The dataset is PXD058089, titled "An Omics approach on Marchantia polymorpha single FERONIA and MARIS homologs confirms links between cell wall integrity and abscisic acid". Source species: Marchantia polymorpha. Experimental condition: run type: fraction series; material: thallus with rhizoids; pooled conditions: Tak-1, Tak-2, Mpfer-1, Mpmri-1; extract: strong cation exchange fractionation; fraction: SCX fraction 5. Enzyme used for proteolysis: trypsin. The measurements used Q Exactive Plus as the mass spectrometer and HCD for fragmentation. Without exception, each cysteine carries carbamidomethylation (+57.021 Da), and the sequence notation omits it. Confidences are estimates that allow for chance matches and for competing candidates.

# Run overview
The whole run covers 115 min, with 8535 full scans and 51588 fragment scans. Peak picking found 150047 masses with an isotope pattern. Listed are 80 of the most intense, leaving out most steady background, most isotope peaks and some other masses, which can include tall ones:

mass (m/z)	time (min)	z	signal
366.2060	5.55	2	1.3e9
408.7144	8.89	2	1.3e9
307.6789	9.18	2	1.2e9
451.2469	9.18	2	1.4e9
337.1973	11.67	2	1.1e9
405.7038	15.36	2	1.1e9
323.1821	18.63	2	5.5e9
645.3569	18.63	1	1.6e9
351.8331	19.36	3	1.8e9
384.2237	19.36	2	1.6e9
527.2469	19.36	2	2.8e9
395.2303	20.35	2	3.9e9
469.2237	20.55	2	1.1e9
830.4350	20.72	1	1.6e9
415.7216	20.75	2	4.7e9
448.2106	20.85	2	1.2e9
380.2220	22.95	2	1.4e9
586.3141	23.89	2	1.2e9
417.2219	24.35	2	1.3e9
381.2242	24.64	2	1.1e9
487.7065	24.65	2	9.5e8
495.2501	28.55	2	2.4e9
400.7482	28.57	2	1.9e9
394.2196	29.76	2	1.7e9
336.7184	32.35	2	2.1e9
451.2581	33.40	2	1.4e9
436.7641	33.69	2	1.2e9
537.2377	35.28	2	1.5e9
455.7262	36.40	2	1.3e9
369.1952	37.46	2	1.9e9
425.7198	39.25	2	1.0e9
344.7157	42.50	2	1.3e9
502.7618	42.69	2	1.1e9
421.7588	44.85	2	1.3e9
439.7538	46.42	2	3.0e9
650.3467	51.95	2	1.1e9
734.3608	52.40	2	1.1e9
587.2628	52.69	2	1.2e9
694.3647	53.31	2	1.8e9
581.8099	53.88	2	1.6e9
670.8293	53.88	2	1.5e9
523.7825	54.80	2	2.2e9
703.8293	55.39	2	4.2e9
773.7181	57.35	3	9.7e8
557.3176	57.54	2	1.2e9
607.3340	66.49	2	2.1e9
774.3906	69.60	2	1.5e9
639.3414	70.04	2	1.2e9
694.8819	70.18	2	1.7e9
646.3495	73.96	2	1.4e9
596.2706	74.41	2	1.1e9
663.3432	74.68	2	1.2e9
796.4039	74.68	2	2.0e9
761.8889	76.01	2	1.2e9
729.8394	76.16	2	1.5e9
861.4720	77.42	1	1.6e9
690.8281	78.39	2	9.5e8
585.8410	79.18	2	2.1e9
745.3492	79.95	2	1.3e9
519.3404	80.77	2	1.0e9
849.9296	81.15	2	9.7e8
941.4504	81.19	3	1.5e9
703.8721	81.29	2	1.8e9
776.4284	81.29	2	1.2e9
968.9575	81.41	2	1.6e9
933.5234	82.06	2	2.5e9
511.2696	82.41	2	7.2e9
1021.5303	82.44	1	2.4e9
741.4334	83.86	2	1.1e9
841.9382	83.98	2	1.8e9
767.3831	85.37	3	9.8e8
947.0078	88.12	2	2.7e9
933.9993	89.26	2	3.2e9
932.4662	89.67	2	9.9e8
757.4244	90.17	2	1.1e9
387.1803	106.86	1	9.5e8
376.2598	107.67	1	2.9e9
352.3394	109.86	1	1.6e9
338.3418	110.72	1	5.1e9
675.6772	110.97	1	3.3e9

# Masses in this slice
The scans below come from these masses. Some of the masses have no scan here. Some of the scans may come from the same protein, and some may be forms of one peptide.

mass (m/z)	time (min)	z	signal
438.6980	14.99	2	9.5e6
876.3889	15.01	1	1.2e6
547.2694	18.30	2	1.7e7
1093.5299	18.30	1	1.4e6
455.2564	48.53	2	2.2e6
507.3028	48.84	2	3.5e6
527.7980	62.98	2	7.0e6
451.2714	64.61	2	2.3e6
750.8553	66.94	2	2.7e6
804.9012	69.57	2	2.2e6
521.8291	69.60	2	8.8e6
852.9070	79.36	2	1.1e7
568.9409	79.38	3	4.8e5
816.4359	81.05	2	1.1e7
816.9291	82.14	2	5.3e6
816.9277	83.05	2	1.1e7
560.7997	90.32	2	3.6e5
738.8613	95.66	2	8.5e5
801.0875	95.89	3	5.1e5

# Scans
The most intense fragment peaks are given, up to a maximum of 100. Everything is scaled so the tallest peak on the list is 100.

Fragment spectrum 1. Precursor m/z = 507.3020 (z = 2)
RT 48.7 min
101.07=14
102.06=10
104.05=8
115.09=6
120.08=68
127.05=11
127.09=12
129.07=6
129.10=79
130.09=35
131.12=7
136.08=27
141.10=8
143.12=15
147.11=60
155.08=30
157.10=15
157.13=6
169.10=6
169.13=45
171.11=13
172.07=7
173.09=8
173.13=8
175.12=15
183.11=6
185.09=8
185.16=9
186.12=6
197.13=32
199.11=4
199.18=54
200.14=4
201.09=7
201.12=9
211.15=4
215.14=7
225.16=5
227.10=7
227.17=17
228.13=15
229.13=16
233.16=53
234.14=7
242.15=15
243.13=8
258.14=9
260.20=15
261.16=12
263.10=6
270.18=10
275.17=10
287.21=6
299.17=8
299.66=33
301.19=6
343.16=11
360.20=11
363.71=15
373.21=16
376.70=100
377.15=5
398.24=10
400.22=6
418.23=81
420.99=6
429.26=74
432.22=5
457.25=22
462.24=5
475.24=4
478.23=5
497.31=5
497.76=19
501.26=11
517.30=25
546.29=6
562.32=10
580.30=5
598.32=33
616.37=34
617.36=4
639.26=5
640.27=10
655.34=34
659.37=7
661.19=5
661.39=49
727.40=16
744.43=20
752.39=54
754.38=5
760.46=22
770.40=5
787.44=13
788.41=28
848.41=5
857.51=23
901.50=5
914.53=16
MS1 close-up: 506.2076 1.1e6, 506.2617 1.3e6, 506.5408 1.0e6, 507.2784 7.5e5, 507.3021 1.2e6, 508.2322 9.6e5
Labelled peaks:
mz,ion
147.11,y1 +K
234.14,y2 +S
418.23,y4 +PS
517.30,y5 +V
616.37,y6 +V
744.43,y7 +Q
857.51,y8 +L
429.26,y8²⁺
914.53,y9 +G
157.10,b2 +VG
270.18,b3 +L
398.24,b4 +Q
497.31,b5 +V
130.09,y1-NH3
400.22,y4-H2O
727.40,y7-NH3
363.71,y7-H2O²⁺
129.10,a2
299.17,int. GLQ
101.07,immonium Q
Peptide: VGLQVVPSSK
Confidence: 99%

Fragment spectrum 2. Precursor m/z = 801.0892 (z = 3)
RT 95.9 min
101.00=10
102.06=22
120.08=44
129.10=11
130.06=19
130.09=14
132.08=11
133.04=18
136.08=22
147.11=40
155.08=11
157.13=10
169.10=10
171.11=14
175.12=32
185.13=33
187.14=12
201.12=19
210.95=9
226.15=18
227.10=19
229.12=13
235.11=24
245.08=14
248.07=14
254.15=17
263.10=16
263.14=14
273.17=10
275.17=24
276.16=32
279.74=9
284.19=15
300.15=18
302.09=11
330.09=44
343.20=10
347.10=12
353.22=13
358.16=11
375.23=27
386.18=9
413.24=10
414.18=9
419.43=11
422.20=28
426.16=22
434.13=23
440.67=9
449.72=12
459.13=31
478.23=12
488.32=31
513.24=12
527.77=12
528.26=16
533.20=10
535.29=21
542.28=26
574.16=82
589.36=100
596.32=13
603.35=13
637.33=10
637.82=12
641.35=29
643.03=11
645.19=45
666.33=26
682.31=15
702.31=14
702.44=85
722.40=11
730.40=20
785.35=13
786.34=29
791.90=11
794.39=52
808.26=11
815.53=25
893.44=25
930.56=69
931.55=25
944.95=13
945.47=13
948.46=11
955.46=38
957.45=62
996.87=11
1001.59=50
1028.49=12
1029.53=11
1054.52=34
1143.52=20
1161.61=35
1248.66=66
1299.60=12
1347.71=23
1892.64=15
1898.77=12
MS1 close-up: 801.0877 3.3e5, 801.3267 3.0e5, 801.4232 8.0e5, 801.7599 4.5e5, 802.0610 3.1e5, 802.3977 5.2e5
Labelled peaks:
mz,ion
175.12,y1 +R
276.16,y2 +T
375.23,y3 +V
488.32,y4 +L
589.36,y5 +T
702.44,y6 +I
815.53,y7 +L
930.56,y8 +D
1001.59,y9 +A
1161.61,y10 +C
1248.66,y11 +S
1347.71,y12 +V
185.13,b2 +LA
284.19,b3 +V
413.24,b4 +E
542.28,b5 +E
641.35,b6 +V
955.46,b9 +CPG
1054.52,b10 +V
157.13,a2
254.15,int. PGV
300.15,int. AVE
343.20,int. GVVS
347.10,int. CAD
353.22,int. PGVV
358.16,int. VEE
414.18,int. VCPG
434.13,int. SCAD
102.06,immonium E
133.04,immonium C(cam)
Peptide: LAVEEVCPGVVSCADLITLVTR
Confidence: 99%

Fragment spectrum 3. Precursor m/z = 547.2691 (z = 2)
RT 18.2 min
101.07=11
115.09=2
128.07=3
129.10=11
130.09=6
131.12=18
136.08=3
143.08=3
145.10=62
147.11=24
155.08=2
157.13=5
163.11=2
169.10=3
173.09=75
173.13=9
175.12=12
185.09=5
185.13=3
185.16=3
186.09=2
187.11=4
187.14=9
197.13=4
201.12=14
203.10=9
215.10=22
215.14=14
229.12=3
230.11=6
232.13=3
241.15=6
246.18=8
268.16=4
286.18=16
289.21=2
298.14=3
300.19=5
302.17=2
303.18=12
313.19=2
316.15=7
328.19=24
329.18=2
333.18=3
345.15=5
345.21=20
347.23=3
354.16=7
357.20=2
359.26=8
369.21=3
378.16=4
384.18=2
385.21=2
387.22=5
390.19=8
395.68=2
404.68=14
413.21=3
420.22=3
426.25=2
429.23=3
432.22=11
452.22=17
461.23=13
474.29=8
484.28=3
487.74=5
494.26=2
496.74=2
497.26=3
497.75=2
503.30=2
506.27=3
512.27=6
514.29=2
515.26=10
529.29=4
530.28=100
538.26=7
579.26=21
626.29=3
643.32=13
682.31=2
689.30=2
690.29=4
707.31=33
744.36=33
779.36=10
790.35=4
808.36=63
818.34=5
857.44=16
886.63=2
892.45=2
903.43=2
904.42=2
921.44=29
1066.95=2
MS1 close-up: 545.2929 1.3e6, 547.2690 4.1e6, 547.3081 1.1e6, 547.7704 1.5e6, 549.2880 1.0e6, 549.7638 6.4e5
Labelled peaks:
mz,ion
175.12,y1 +R
303.18,y3 +GA
432.22,y4 +E
579.26,y5 +M[+15.9949]
707.31,y6 +Q
354.16,y6²⁺
808.36,y7 +T
404.68,y7²⁺
921.44,y8 +L
461.23,y8²⁺
496.74,y9²⁺ +A
173.09,b2 +TA
286.18,b3 +L
387.22,b4 +T
515.26,y5-CH4SO
643.32,y6-CH4SO
689.30,y6-H2O
690.29,y6-NH3
345.15,y6-H2O²⁺
744.36,y7-CH4SO
790.35,y7-H2O
395.68,y7-H2O²⁺
857.44,y8-CH4SO
903.43,y8-H2O
904.42,y8-NH3
429.23,y8-CH4SO²⁺
452.22,y8-H2O²⁺
487.74,y9-H2O²⁺
155.08,b2-H2O
268.16,b3-H2O
369.21,b4-H2O
145.10,a2
538.26,precursor-H2O²⁺
157.13,int. AL-CO
185.13,int. AL
187.14,int. LT-CO
197.13,int. LT-H2O
215.14,int. LT
230.11,int. TQ
101.07,immonium Q
Peptide: TALTQM[+15.9949]EGAR
Confidence: 99%

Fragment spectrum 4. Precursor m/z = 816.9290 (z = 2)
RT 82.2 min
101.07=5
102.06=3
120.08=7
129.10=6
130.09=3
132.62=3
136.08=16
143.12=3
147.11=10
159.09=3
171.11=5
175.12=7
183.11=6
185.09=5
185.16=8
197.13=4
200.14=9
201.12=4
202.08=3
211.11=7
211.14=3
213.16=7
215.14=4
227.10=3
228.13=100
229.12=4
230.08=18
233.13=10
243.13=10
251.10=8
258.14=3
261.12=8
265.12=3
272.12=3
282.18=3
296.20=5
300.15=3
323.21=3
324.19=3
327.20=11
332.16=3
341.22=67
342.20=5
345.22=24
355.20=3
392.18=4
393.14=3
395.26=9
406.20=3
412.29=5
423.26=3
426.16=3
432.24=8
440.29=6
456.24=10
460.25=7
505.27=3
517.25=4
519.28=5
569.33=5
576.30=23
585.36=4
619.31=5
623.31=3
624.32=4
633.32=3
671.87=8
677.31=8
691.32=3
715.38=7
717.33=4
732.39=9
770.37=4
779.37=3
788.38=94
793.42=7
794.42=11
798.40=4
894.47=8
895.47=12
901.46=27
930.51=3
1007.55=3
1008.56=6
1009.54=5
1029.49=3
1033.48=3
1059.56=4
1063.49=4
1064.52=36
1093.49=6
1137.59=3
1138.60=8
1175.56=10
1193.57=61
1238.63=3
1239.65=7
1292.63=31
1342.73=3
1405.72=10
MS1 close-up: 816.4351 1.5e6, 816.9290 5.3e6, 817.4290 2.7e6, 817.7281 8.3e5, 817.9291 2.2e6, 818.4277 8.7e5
Labelled peaks:
mz,ion
147.11,y1 +K
432.24,y4 +SPT
519.28,y5 +S
576.30,y6 +G
691.32,y7 +N[+0.9840]
788.38,y8 +P
901.46,y9 +L
1064.52,y10 +Y
1193.57,y11 +E
1292.63,y12 +V
1405.72,y13 +L
228.13,b2 +IN
341.22,b3 +L
440.29,b4 +V
569.33,b5 +E
732.39,b6 +Y
129.10,y1-H2O
130.09,y1-NH3
327.20,y3-H2O
770.37,y8-H2O
1175.56,y11-H2O
211.11,b2-NH3
323.21,b3-H2O
324.19,b3-NH3
423.26,b4-NH3
200.14,a2
412.29,a4
185.09,int. SP
185.16,int. LV-CO
201.12,int. VE-CO
211.14,int. LP
213.16,int. LV
229.12,int. VE
272.12,int. SSP
342.20,int. LVE
392.18,int. VEY
406.20,int. EYL
456.24,int. NLVE
505.27,int. LVEY
102.06,immonium E
136.08,immonium Y
Peptide: INLVEYLPN[+0.9840]GSSPTK
Confidence: 99%

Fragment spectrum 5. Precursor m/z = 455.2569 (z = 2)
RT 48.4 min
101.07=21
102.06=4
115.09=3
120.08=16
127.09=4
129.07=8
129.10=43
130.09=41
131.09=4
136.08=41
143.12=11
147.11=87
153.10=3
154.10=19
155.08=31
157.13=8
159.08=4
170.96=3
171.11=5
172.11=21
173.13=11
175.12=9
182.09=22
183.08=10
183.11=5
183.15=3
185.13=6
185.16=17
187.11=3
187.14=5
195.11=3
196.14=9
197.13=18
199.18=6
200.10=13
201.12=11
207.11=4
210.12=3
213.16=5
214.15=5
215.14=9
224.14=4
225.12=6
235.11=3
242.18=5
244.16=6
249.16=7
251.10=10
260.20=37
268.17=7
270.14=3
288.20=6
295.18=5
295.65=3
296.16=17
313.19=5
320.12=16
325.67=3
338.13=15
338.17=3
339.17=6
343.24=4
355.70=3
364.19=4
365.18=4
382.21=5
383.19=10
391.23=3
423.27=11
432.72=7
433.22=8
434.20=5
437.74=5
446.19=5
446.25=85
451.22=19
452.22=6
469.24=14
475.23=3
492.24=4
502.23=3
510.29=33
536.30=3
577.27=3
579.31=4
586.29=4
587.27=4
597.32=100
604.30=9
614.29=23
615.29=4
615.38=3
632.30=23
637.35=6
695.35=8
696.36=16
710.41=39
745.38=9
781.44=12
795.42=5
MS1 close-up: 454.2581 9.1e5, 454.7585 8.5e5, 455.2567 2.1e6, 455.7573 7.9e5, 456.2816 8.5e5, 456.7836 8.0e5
Labelled peaks:
mz,ion
147.11,y1 +K
260.20,y2 +I
510.29,y4 +SY
597.32,y5 +S
710.41,y6 +L
355.70,y6²⁺
781.44,y7 +A
200.10,b2 +QA
313.19,b3 +L
129.10,y1-H2O
130.09,y1-NH3
242.18,y2-H2O
579.31,y5-H2O
182.09,b2-H2O
183.08,b2-NH3
295.18,b3-H2O
296.16,b3-NH3
383.19,b4-NH3
469.24,b5-H2O
632.30,b6-H2O
745.38,b7-H2O
101.07,a1
172.11,a2
446.25,precursor-H2O²⁺
157.13,int. AL-CO
173.13,int. LS-CO
183.11,int. LS-H2O
185.13,int. AL
201.12,int. LS
251.10,int. SY
320.12,int. SSY-H2O
338.13,int. SSY
136.08,immonium Y
Peptide: QALSSYIK
Confidence: 99%

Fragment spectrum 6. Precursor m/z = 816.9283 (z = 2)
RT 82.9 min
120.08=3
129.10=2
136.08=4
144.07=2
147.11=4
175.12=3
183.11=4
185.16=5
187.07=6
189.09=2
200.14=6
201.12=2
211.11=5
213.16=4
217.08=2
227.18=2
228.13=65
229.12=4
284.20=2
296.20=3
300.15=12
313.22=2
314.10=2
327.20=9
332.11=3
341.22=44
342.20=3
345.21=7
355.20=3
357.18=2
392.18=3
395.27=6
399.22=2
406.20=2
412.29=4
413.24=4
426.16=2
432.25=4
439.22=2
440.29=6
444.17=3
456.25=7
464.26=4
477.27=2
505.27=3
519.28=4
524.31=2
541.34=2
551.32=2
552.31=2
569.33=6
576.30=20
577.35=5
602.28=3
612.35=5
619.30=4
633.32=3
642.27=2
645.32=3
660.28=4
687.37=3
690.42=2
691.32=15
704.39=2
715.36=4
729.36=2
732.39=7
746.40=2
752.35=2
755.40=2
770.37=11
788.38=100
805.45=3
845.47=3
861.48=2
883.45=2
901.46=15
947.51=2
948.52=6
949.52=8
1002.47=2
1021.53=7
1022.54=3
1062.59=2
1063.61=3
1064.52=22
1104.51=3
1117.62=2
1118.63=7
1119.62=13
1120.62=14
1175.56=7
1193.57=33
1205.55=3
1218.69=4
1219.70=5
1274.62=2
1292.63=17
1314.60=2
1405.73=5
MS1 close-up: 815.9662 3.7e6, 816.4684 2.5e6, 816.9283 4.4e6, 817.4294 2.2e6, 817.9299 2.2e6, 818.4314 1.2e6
The same precursor as scan 4. Shared peaks include that scan's y6, y7, y8, y9, y10, y11, y12 and y13.
Labelled peaks:
mz,ion
147.11,y1 +K
345.21,y3 +PT
432.25,y4 +S
519.28,y5 +S
576.30,y6 +G
691.32,y7 +N[+0.9840]
788.38,y8 +P
901.46,y9 +L
1064.52,y10 +Y
1193.57,y11 +E
1292.63,y12 +V
1405.73,y13 +L
228.13,b2 +IN
341.22,b3 +L
440.29,b4 +V
569.33,b5 +E
732.39,b6 +Y
845.47,b7 +L
129.10,y1-H2O
327.20,y3-H2O
770.37,y8-H2O
883.45,y9-H2O
1175.56,y11-H2O
1274.62,y12-H2O
211.11,b2-NH3
551.32,b5-H2O
715.36,b6-NH3
200.14,a2
313.22,a3
412.29,a4
704.39,a6
185.16,int. LV-CO
201.12,int. VE-CO
213.16,int. LV
229.12,int. VE
342.20,int. LVE
392.18,int. VEY
406.20,int. EYL
444.17,int. PN[+0.9840]GSS
456.25,int. NLVE
505.27,int. LVEY
136.08,immonium Y
Peptide: INLVEYLPN[+0.9840]GSSPTK
Confidence: 99%

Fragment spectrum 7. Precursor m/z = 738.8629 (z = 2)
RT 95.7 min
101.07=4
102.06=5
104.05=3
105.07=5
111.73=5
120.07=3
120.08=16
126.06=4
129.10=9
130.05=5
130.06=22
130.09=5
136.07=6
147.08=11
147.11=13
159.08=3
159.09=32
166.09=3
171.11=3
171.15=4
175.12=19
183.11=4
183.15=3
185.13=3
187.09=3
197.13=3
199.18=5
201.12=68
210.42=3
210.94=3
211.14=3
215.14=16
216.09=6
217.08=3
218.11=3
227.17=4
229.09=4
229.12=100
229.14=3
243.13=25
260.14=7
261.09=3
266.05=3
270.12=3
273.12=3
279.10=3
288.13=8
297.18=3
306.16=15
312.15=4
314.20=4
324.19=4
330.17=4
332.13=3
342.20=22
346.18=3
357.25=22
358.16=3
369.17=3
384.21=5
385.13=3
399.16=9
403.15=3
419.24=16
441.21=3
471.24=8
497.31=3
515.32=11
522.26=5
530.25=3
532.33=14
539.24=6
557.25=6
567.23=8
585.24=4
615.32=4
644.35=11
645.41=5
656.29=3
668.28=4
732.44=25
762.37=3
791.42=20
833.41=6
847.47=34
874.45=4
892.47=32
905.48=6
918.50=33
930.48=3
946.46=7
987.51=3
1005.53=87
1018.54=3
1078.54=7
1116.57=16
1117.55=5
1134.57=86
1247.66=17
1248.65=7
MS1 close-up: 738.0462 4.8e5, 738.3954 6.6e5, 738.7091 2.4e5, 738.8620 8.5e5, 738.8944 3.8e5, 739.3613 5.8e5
Labelled peaks:
mz,ion
147.11,y1 +K
357.25,y3 +PI
515.32,y5 +GT
644.35,y6 +E
791.42,y7 +F
892.47,y8 +T
1078.54,y9 +W
399.16,b3 +[-17.0265]-QWT
585.24,b4 +W
129.10,y1-H2O
130.09,y1-NH3
497.31,y5-H2O
567.23,b4-H2O
668.28,b5-H2O
270.12,a2
557.25,a4
101.07,immonium Q
102.06,immonium E
120.08,immonium F
159.09,immonium W
Peptide: [-17.0265]-QWTWTFEGTPIK
Confidence: 95%

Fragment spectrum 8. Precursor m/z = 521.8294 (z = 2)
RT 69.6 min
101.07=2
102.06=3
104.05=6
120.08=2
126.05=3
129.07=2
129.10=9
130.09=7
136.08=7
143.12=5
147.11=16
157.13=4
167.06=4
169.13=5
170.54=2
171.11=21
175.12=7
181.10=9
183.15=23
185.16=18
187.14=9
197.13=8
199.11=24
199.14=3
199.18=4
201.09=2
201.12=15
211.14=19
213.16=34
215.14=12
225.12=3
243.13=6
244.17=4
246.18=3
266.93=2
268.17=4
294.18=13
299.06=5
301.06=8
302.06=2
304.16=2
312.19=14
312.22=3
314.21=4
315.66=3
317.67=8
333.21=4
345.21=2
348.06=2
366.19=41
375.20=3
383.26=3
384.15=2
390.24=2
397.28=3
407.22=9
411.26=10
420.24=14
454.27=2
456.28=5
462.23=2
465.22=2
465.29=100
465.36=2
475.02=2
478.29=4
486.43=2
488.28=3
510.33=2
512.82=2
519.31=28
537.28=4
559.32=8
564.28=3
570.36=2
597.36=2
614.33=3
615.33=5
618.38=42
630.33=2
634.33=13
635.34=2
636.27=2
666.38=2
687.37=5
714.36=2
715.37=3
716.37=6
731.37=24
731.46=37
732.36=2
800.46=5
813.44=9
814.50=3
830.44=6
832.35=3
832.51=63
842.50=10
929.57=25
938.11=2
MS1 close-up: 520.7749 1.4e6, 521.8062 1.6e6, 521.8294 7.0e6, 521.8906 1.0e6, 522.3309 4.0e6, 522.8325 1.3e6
Labelled peaks:
mz,ion
147.11,y1 +K
246.18,y2 +V
333.21,y3 +S
420.24,y4 +S
519.31,y5 +V
618.38,y6 +V
731.46,y7 +L
832.51,y8 +T
929.57,y9 +P
465.29,y9²⁺
211.14,b2 +LP
312.19,b3 +T
129.10,y1-H2O
130.09,y1-NH3
814.50,y8-H2O
456.28,y9-H2O²⁺
294.18,b3-H2O
183.15,a2
512.82,precursor-H2O²⁺
171.11,int. PT-CO
181.10,int. PT-H2O
185.16,int. LV-CO
187.14,int. TL-CO
197.13,int. TL-H2O
199.11,int. PT
199.14,int. VV
213.16,int. LV
215.14,int. TL
314.21,int. TLV
411.26,int. PTLV
510.33,int. PTLVV
597.36,int. PTLVVS
Peptide: LPTLVVSSVK
Confidence: 99%

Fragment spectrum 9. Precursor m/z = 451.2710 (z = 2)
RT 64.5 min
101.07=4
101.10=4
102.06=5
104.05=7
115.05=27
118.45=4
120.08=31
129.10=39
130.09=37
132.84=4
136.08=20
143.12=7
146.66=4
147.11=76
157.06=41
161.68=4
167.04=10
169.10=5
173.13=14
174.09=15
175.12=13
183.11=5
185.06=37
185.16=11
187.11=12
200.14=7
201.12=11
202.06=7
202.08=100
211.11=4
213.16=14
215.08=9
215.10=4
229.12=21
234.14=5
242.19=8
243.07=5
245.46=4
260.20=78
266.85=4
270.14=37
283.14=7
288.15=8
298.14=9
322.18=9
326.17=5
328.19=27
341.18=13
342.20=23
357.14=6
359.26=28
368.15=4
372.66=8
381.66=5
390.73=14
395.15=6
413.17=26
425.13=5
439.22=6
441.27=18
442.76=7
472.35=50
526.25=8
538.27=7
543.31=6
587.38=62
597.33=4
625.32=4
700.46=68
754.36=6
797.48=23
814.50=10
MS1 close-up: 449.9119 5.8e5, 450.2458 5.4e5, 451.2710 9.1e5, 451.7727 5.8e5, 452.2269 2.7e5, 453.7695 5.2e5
Labelled peaks:
mz,ion
147.11,y1 +K
260.20,y2 +L
359.26,y3 +V
472.35,y4 +L
587.38,y5 +D
700.46,y6 +L
814.50,y7 +N
202.08,b2 +SN
129.10,y1-H2O
130.09,y1-NH3
242.19,y2-H2O
797.48,y7-NH3
185.06,b2-NH3
298.14,b3-NH3
413.17,b4-NH3
526.25,b5-NH3
625.32,b6-NH3
174.09,a2
442.76,precursor-NH3²⁺
185.16,int. LV-CO
201.12,int. LD-CO
213.16,int. LV
229.12,int. LD
328.19,int. DLV
342.20,int. LDL
441.27,int. LDLV
Peptide: SNLDLVLK
Confidence: 99%

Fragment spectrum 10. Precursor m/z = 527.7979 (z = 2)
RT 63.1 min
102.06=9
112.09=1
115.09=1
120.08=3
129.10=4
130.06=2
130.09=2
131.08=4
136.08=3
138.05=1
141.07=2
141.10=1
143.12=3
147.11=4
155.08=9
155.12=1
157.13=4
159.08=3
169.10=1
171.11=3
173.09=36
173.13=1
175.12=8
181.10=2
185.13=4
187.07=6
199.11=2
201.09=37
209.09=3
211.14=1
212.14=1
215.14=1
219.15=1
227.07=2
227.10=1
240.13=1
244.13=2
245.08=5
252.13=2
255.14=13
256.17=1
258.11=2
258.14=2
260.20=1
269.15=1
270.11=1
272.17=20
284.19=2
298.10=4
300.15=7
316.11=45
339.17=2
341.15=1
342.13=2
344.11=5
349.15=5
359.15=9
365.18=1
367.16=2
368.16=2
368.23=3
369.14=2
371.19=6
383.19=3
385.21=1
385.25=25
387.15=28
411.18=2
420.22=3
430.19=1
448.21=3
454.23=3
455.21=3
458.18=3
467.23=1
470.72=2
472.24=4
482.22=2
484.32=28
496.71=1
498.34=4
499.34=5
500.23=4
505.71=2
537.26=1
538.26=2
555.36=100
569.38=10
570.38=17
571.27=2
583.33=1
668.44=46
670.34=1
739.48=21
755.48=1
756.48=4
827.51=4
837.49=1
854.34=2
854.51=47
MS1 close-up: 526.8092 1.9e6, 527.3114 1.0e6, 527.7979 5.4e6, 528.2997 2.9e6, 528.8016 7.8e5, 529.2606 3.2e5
Labelled peaks:
mz,ion
175.12,y1 +R
272.17,y2 +P
385.25,y3 +L
484.32,y4 +V
555.36,y5 +A
668.44,y6 +I
739.48,y7 +A
854.51,y8 +D
201.09,b2 +AE
316.11,b3 +D
387.15,b4 +A
500.23,b5 +I
571.27,b6 +A
670.34,b7 +V
255.14,y2-NH3
368.23,y3-NH3
837.49,y8-NH3
298.10,b3-H2O
369.14,b4-H2O
482.22,b5-H2O
173.09,a2
359.15,a4
472.24,a5
143.12,int. AV-CO
157.13,int. AI-CO
159.08,int. DA-CO
171.11,int. AV
185.13,int. AI
187.07,int. DA
211.14,int. LP
227.07,int. ED-H2O
245.08,int. ED
256.17,int. AIA
284.19,int. IAV
300.15,int. DAI
371.19,int. DAIA
102.06,immonium E
112.09,immonium R-NH3
Peptide: AEDAIAVLPR
Confidence: 99%

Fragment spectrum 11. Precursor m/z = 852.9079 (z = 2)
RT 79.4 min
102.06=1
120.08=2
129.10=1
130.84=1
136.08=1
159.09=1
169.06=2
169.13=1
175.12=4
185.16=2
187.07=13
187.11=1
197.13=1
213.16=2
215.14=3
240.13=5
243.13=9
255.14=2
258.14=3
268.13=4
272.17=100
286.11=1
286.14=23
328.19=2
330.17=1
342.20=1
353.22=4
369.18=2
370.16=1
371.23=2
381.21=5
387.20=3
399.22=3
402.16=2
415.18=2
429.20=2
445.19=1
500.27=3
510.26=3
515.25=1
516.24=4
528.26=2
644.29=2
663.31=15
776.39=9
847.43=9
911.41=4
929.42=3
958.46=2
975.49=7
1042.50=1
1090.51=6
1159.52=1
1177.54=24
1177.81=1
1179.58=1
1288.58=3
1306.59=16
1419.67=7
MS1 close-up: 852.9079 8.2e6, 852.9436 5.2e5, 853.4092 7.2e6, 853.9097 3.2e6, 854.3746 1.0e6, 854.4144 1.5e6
Labelled peaks:
mz,ion
175.12,y1 +R
272.17,y2 +P
387.20,y3 +D
516.24,y4 +E
663.31,y5 +F
776.39,y6 +L
847.43,y7 +A
975.49,y8 +Q
1090.51,y9 +D
1177.54,y10 +S
1306.59,y11 +E
1419.67,y12 +L
187.07,b2 +EG
286.14,b3 +V
399.22,b4 +L
528.26,b5 +E
929.42,b9
1042.50,b10 +L
255.14,y2-NH3
958.46,y8-NH3
1288.58,y11-H2O
169.06,b2-H2O
268.13,b3-H2O
381.21,b4-H2O
510.26,b5-H2O
911.41,b9-H2O
102.06,a1
258.14,a3
371.23,a4
500.27,a5
185.16,int. VL-CO
213.16,int. VL
215.14,int. LE-CO
243.13,int. LE
330.17,int. LES
342.20,int. VLE
402.16,int. SDQA
445.19,int. LESD
120.08,immonium F
Peptide: EGVLESDQALFEDPR
Confidence: 99%

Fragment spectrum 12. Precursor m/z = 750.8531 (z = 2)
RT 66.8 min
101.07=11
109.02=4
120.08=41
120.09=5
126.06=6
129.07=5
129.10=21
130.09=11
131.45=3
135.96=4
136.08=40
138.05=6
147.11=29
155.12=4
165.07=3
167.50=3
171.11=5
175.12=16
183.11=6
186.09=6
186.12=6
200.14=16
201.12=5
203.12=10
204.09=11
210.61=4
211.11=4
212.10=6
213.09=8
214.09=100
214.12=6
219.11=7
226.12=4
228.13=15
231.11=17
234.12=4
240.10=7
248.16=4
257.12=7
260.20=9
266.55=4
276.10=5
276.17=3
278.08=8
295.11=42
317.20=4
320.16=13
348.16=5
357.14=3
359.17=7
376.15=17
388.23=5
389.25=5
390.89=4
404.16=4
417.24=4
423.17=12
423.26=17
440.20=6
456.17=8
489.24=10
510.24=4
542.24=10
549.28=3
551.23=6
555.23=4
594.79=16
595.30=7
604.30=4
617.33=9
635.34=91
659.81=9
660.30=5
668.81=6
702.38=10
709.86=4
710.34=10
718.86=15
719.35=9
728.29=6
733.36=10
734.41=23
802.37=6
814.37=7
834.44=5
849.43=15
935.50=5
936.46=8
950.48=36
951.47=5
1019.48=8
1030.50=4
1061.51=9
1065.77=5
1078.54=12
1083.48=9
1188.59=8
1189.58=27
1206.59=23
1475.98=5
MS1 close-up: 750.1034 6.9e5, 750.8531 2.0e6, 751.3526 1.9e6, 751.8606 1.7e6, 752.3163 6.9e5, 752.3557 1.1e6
Labelled peaks:
mz,ion
147.11,y1 +K
260.20,y2 +L
423.26,y3 +Y
635.34,y5 +PD
734.41,y6 +V
849.43,y7 +D
950.48,y8 +T
1078.54,y9 +Q
1206.59,y10 +Q
295.11,b2 +FM[+15.9949]
423.17,b3 +Q
551.23,b4 +Q
129.10,y1-H2O
130.09,y1-NH3
617.33,y5-H2O
1061.51,y9-NH3
1188.59,y10-H2O
1189.58,y10-NH3
594.79,y10-H2O²⁺
668.81,y11-NH3²⁺
231.11,b2-CH4SO
359.17,b3-CH4SO
802.37,b7-CH4SO
718.86,precursor-CH4SO²⁺
213.09,int. PD
257.12,int. QQ
376.15,int. PDY
404.16,int. M[+15.9949]QQ
101.07,immonium Q
120.08,immonium F
136.08,immonium Y
Peptide: FM[+15.9949]QQTDVPDYLK
Confidence: 99%

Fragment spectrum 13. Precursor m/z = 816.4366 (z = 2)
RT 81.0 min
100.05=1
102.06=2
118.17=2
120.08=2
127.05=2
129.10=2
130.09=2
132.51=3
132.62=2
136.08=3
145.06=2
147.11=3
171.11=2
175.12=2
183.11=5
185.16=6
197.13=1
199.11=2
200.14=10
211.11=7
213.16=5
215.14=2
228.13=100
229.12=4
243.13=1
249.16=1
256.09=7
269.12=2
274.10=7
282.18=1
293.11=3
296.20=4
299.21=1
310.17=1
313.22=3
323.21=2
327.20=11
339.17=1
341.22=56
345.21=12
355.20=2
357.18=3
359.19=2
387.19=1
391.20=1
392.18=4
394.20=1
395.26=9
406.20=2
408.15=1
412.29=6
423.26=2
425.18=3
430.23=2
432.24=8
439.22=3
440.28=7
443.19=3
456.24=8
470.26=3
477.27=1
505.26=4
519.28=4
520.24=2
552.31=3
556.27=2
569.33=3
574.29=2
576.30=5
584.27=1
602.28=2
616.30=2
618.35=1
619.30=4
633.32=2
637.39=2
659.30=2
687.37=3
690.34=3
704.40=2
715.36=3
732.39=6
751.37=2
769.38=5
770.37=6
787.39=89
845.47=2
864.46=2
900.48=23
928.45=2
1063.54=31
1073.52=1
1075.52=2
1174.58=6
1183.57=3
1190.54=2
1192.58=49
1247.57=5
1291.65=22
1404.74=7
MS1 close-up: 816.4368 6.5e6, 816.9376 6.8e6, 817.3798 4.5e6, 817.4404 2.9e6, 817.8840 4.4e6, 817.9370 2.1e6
Compared with scan 6, this peptide measures about 0.98 Da lighter. Recurring here: that scan's b5, b6, b7, y1, y3, y4, y5 and y6. Moved by the same mass: scan 6's y7 to 690.34, y8 to 787.39, y9 to 900.48, y10 to 1063.54, y11 to 1192.58.
Labelled peaks:
mz,ion
147.11,y1 +K
345.21,y3 +PT
432.24,y4 +S
519.28,y5 +S
576.30,y6 +G
690.34,y7 +N
787.39,y8 +P
394.20,y8²⁺
900.48,y9 +L
1063.54,y10 +Y
1192.58,y11 +E
1291.65,y12 +V
1404.74,y13 +L
228.13,b2 +IN
341.22,b3 +L
440.28,b4 +V
569.33,b5 +E
732.39,b6 +Y
845.47,b7 +L
129.10,y1-H2O
130.09,y1-NH3
327.20,y3-H2O
769.38,y8-H2O
770.37,y8-NH3
1174.58,y11-H2O
751.37,y14-NH3²⁺
211.11,b2-NH3
323.21,b3-H2O
423.26,b4-NH3
552.31,b5-NH3
715.36,b6-NH3
200.14,a2
313.22,a3
412.29,a4
704.40,a6
127.05,int. GS-H2O
145.06,int. GS
171.11,int. PT-CO
185.16,int. LV-CO
199.11,int. PT
213.16,int. LV
229.12,int. VE
269.12,int. PNG
293.11,int. EY
392.18,int. VEY
406.20,int. EYL
443.19,int. PNGSS
456.24,int. NLVE
505.26,int. LVEY
102.06,immonium E
136.08,immonium Y
Peptide: INLVEYLPNGSSPTK
Confidence: 99%

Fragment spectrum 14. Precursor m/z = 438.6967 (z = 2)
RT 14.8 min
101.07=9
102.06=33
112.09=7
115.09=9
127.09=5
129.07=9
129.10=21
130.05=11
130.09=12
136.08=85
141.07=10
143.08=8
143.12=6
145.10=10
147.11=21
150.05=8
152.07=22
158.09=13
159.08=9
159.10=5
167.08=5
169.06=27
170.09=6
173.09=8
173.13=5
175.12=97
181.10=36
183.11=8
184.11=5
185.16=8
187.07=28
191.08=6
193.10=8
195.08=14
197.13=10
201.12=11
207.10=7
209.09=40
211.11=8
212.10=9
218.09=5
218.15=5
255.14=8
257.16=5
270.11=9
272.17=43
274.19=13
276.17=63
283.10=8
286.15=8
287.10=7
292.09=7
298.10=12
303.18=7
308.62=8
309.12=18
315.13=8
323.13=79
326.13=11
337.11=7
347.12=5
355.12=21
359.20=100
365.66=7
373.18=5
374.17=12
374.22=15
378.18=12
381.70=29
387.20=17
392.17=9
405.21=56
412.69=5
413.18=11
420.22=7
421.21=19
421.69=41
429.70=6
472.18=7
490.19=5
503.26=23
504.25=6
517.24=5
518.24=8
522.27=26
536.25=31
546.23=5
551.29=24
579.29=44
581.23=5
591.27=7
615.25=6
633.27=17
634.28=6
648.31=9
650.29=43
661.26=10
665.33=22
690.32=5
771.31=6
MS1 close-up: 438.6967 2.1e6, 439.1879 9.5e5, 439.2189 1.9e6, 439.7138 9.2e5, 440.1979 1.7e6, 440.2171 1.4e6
Labelled peaks:
mz,ion
175.12,y1 +R
276.17,y2 +T
405.21,y3 +E
536.25,y4 +M
650.29,y5 +N
374.17,y6²⁺ +P
472.18,b4
158.09,y1-NH3
387.20,y3-H2O
518.24,y4-H2O
633.27,y5-NH3
365.66,y6-NH3²⁺
209.09,b2-H2O
323.13,b3-H2O
102.06,a1
112.09,immonium R-NH3
Peptide: EPNMETR
Confidence: 98%

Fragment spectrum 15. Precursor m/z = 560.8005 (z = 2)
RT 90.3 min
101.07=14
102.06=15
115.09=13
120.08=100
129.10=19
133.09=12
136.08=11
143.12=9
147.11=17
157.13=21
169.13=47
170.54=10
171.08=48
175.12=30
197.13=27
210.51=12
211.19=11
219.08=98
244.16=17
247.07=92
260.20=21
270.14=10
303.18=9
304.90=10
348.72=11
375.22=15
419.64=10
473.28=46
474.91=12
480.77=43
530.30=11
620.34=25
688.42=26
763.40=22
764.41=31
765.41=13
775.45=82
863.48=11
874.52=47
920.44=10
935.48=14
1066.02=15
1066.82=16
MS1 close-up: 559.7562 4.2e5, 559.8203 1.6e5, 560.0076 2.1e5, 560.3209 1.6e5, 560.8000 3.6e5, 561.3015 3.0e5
Labelled peaks:
mz,ion
147.11,y1 +K
260.20,y2 +L
375.22,y3 +D
688.42,y6 +SLL
775.45,y7 +S
874.52,y8 +V
247.07,b2 +DM
129.10,y1-H2O
219.08,a2
Peptide: DMVSSLLDLK
Confidence: 99%

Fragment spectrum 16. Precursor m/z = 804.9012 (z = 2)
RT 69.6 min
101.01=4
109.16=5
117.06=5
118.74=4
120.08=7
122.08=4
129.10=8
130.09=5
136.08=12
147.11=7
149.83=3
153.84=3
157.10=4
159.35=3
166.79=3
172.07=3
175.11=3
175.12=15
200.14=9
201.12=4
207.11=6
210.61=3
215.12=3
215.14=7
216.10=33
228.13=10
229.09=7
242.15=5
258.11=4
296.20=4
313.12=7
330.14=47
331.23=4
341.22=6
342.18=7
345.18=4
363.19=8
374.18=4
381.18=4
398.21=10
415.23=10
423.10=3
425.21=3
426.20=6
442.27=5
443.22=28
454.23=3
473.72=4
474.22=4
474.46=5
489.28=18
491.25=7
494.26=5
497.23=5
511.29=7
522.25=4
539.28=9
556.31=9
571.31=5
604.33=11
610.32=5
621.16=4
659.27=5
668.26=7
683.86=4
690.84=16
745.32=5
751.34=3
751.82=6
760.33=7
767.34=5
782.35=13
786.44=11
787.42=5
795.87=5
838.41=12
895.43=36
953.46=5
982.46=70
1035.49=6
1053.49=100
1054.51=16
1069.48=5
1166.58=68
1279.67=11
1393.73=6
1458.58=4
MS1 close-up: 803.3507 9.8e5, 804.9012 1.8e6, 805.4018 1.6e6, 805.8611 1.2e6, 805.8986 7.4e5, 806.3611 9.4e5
Labelled peaks:
mz,ion
175.12,y1 +R
489.28,y4 +QSV
838.41,y7 +SFD
895.43,y8 +G
982.46,y9 +S
1053.49,y10 +A
1166.58,y11 +L
1279.67,y12 +L
216.10,b2 +TN
330.14,b3 +N
443.22,b4 +L
556.31,b5 +L
1035.49,y10-H2O
313.12,b3-NH3
425.21,b4-H2O
426.20,b4-NH3
539.28,b5-NH3
610.32,b6-NH3
415.23,a4
200.14,int. NL-CO
228.13,int. NL
229.09,int. NN
341.22,int. NLL
342.18,int. NNL
120.08,immonium F
Peptide: TNNLLASGSFDQSVR
Confidence: 99%

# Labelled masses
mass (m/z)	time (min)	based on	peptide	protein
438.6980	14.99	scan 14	EPNMETR	AB hydrolase-1 domain-containing protein (A0A176VLS5)
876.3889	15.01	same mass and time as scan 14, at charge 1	EPNMETR	AB hydrolase-1 domain-containing protein (A0A176VLS5)
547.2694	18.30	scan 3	TALTQM[+15.9949]EGAR	AB hydrolase-1 domain-containing protein (A0A176VLS5)
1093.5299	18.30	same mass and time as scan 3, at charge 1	TALTQM[+15.9949]EGAR	AB hydrolase-1 domain-containing protein (A0A176VLS5)
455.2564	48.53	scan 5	QALSSYIK	Cullin-4 (A0AAF6AMI5)
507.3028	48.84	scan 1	VGLQVVPSSK	Anaphase-promoting complex subunit 4 WD40 domain-containing protein (A0A176WL34)
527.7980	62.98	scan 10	AEDAIAVLPR	Peroxidase (A0A176WPM3)
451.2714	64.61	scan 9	SNLDLVLK	Anaphase-promoting complex subunit 4 WD40 domain-containing protein (A0A176WL34)
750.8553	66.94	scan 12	FM[+15.9949]QQTDVPDYLK	Cullin-4 (A0AAF6AMI5)
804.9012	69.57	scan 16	TNNLLASGSFDQSVR	Anaphase-promoting complex subunit 4 WD40 domain-containing protein (A0A176WL34)
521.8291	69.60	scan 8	LPTLVVSSVK	AB hydrolase-1 domain-containing protein (A0A176VLS5)
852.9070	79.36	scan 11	EGVLESDQALFEDPR	Peroxidase (A0A176WPM3)
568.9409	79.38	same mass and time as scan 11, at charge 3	EGVLESDQALFEDPR	Peroxidase (A0A176WPM3)
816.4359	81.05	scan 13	INLVEYLPNGSSPTK	AB hydrolase-1 domain-containing protein (A0A176VLS5)
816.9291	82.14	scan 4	INLVEYLPN[+0.9840]GSSPTK	AB hydrolase-1 domain-containing protein (A0A176VLS5)
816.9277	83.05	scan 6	INLVEYLPN[+0.9840]GSSPTK	AB hydrolase-1 domain-containing protein (A0A176VLS5)
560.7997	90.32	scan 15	DMVSSLLDLK	Cullin-4 (A0AAF6AMI5)
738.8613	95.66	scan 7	[-17.0265]-QWTWTFEGTPIK	AB hydrolase-1 domain-containing protein (A0A176VLS5)
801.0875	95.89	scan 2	LAVEEVCPGVVSCADLITLVTR	Peroxidase (A0A176WPM3)

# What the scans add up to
- Scans 1, 9 and 16: 3 peptides of Anaphase-promoting complex subunit 4 WD40 domain-containing protein (AXG93_2884s1220, A0A176WL34). These scans cover residues 26-33, 107-116 and 147-161 of its 456 residues.
- Scans 2, 10 and 11: 3 peptides of Peroxidase (AXG93_1487s1270, A0A176WPM3). These scans cover residues 114-135, 160-169 and 269-283 of its 332 residues.
- Scans 3, 4, 6, 7, 8, 13 and 14: 5 peptides of AB hydrolase-1 domain-containing protein (AXG93_3988s1140, A0A176VLS5). These scans cover residues 99-125, 249-255, 307-316 and 347-356 of its 406 residues.
- Scans 5, 12 and 15: 3 peptides of Cullin-4 (Mp_1g07340, A0AAF6AMI5). These scans cover residues 302-313, 389-396 and 411-420 of its 811 residues.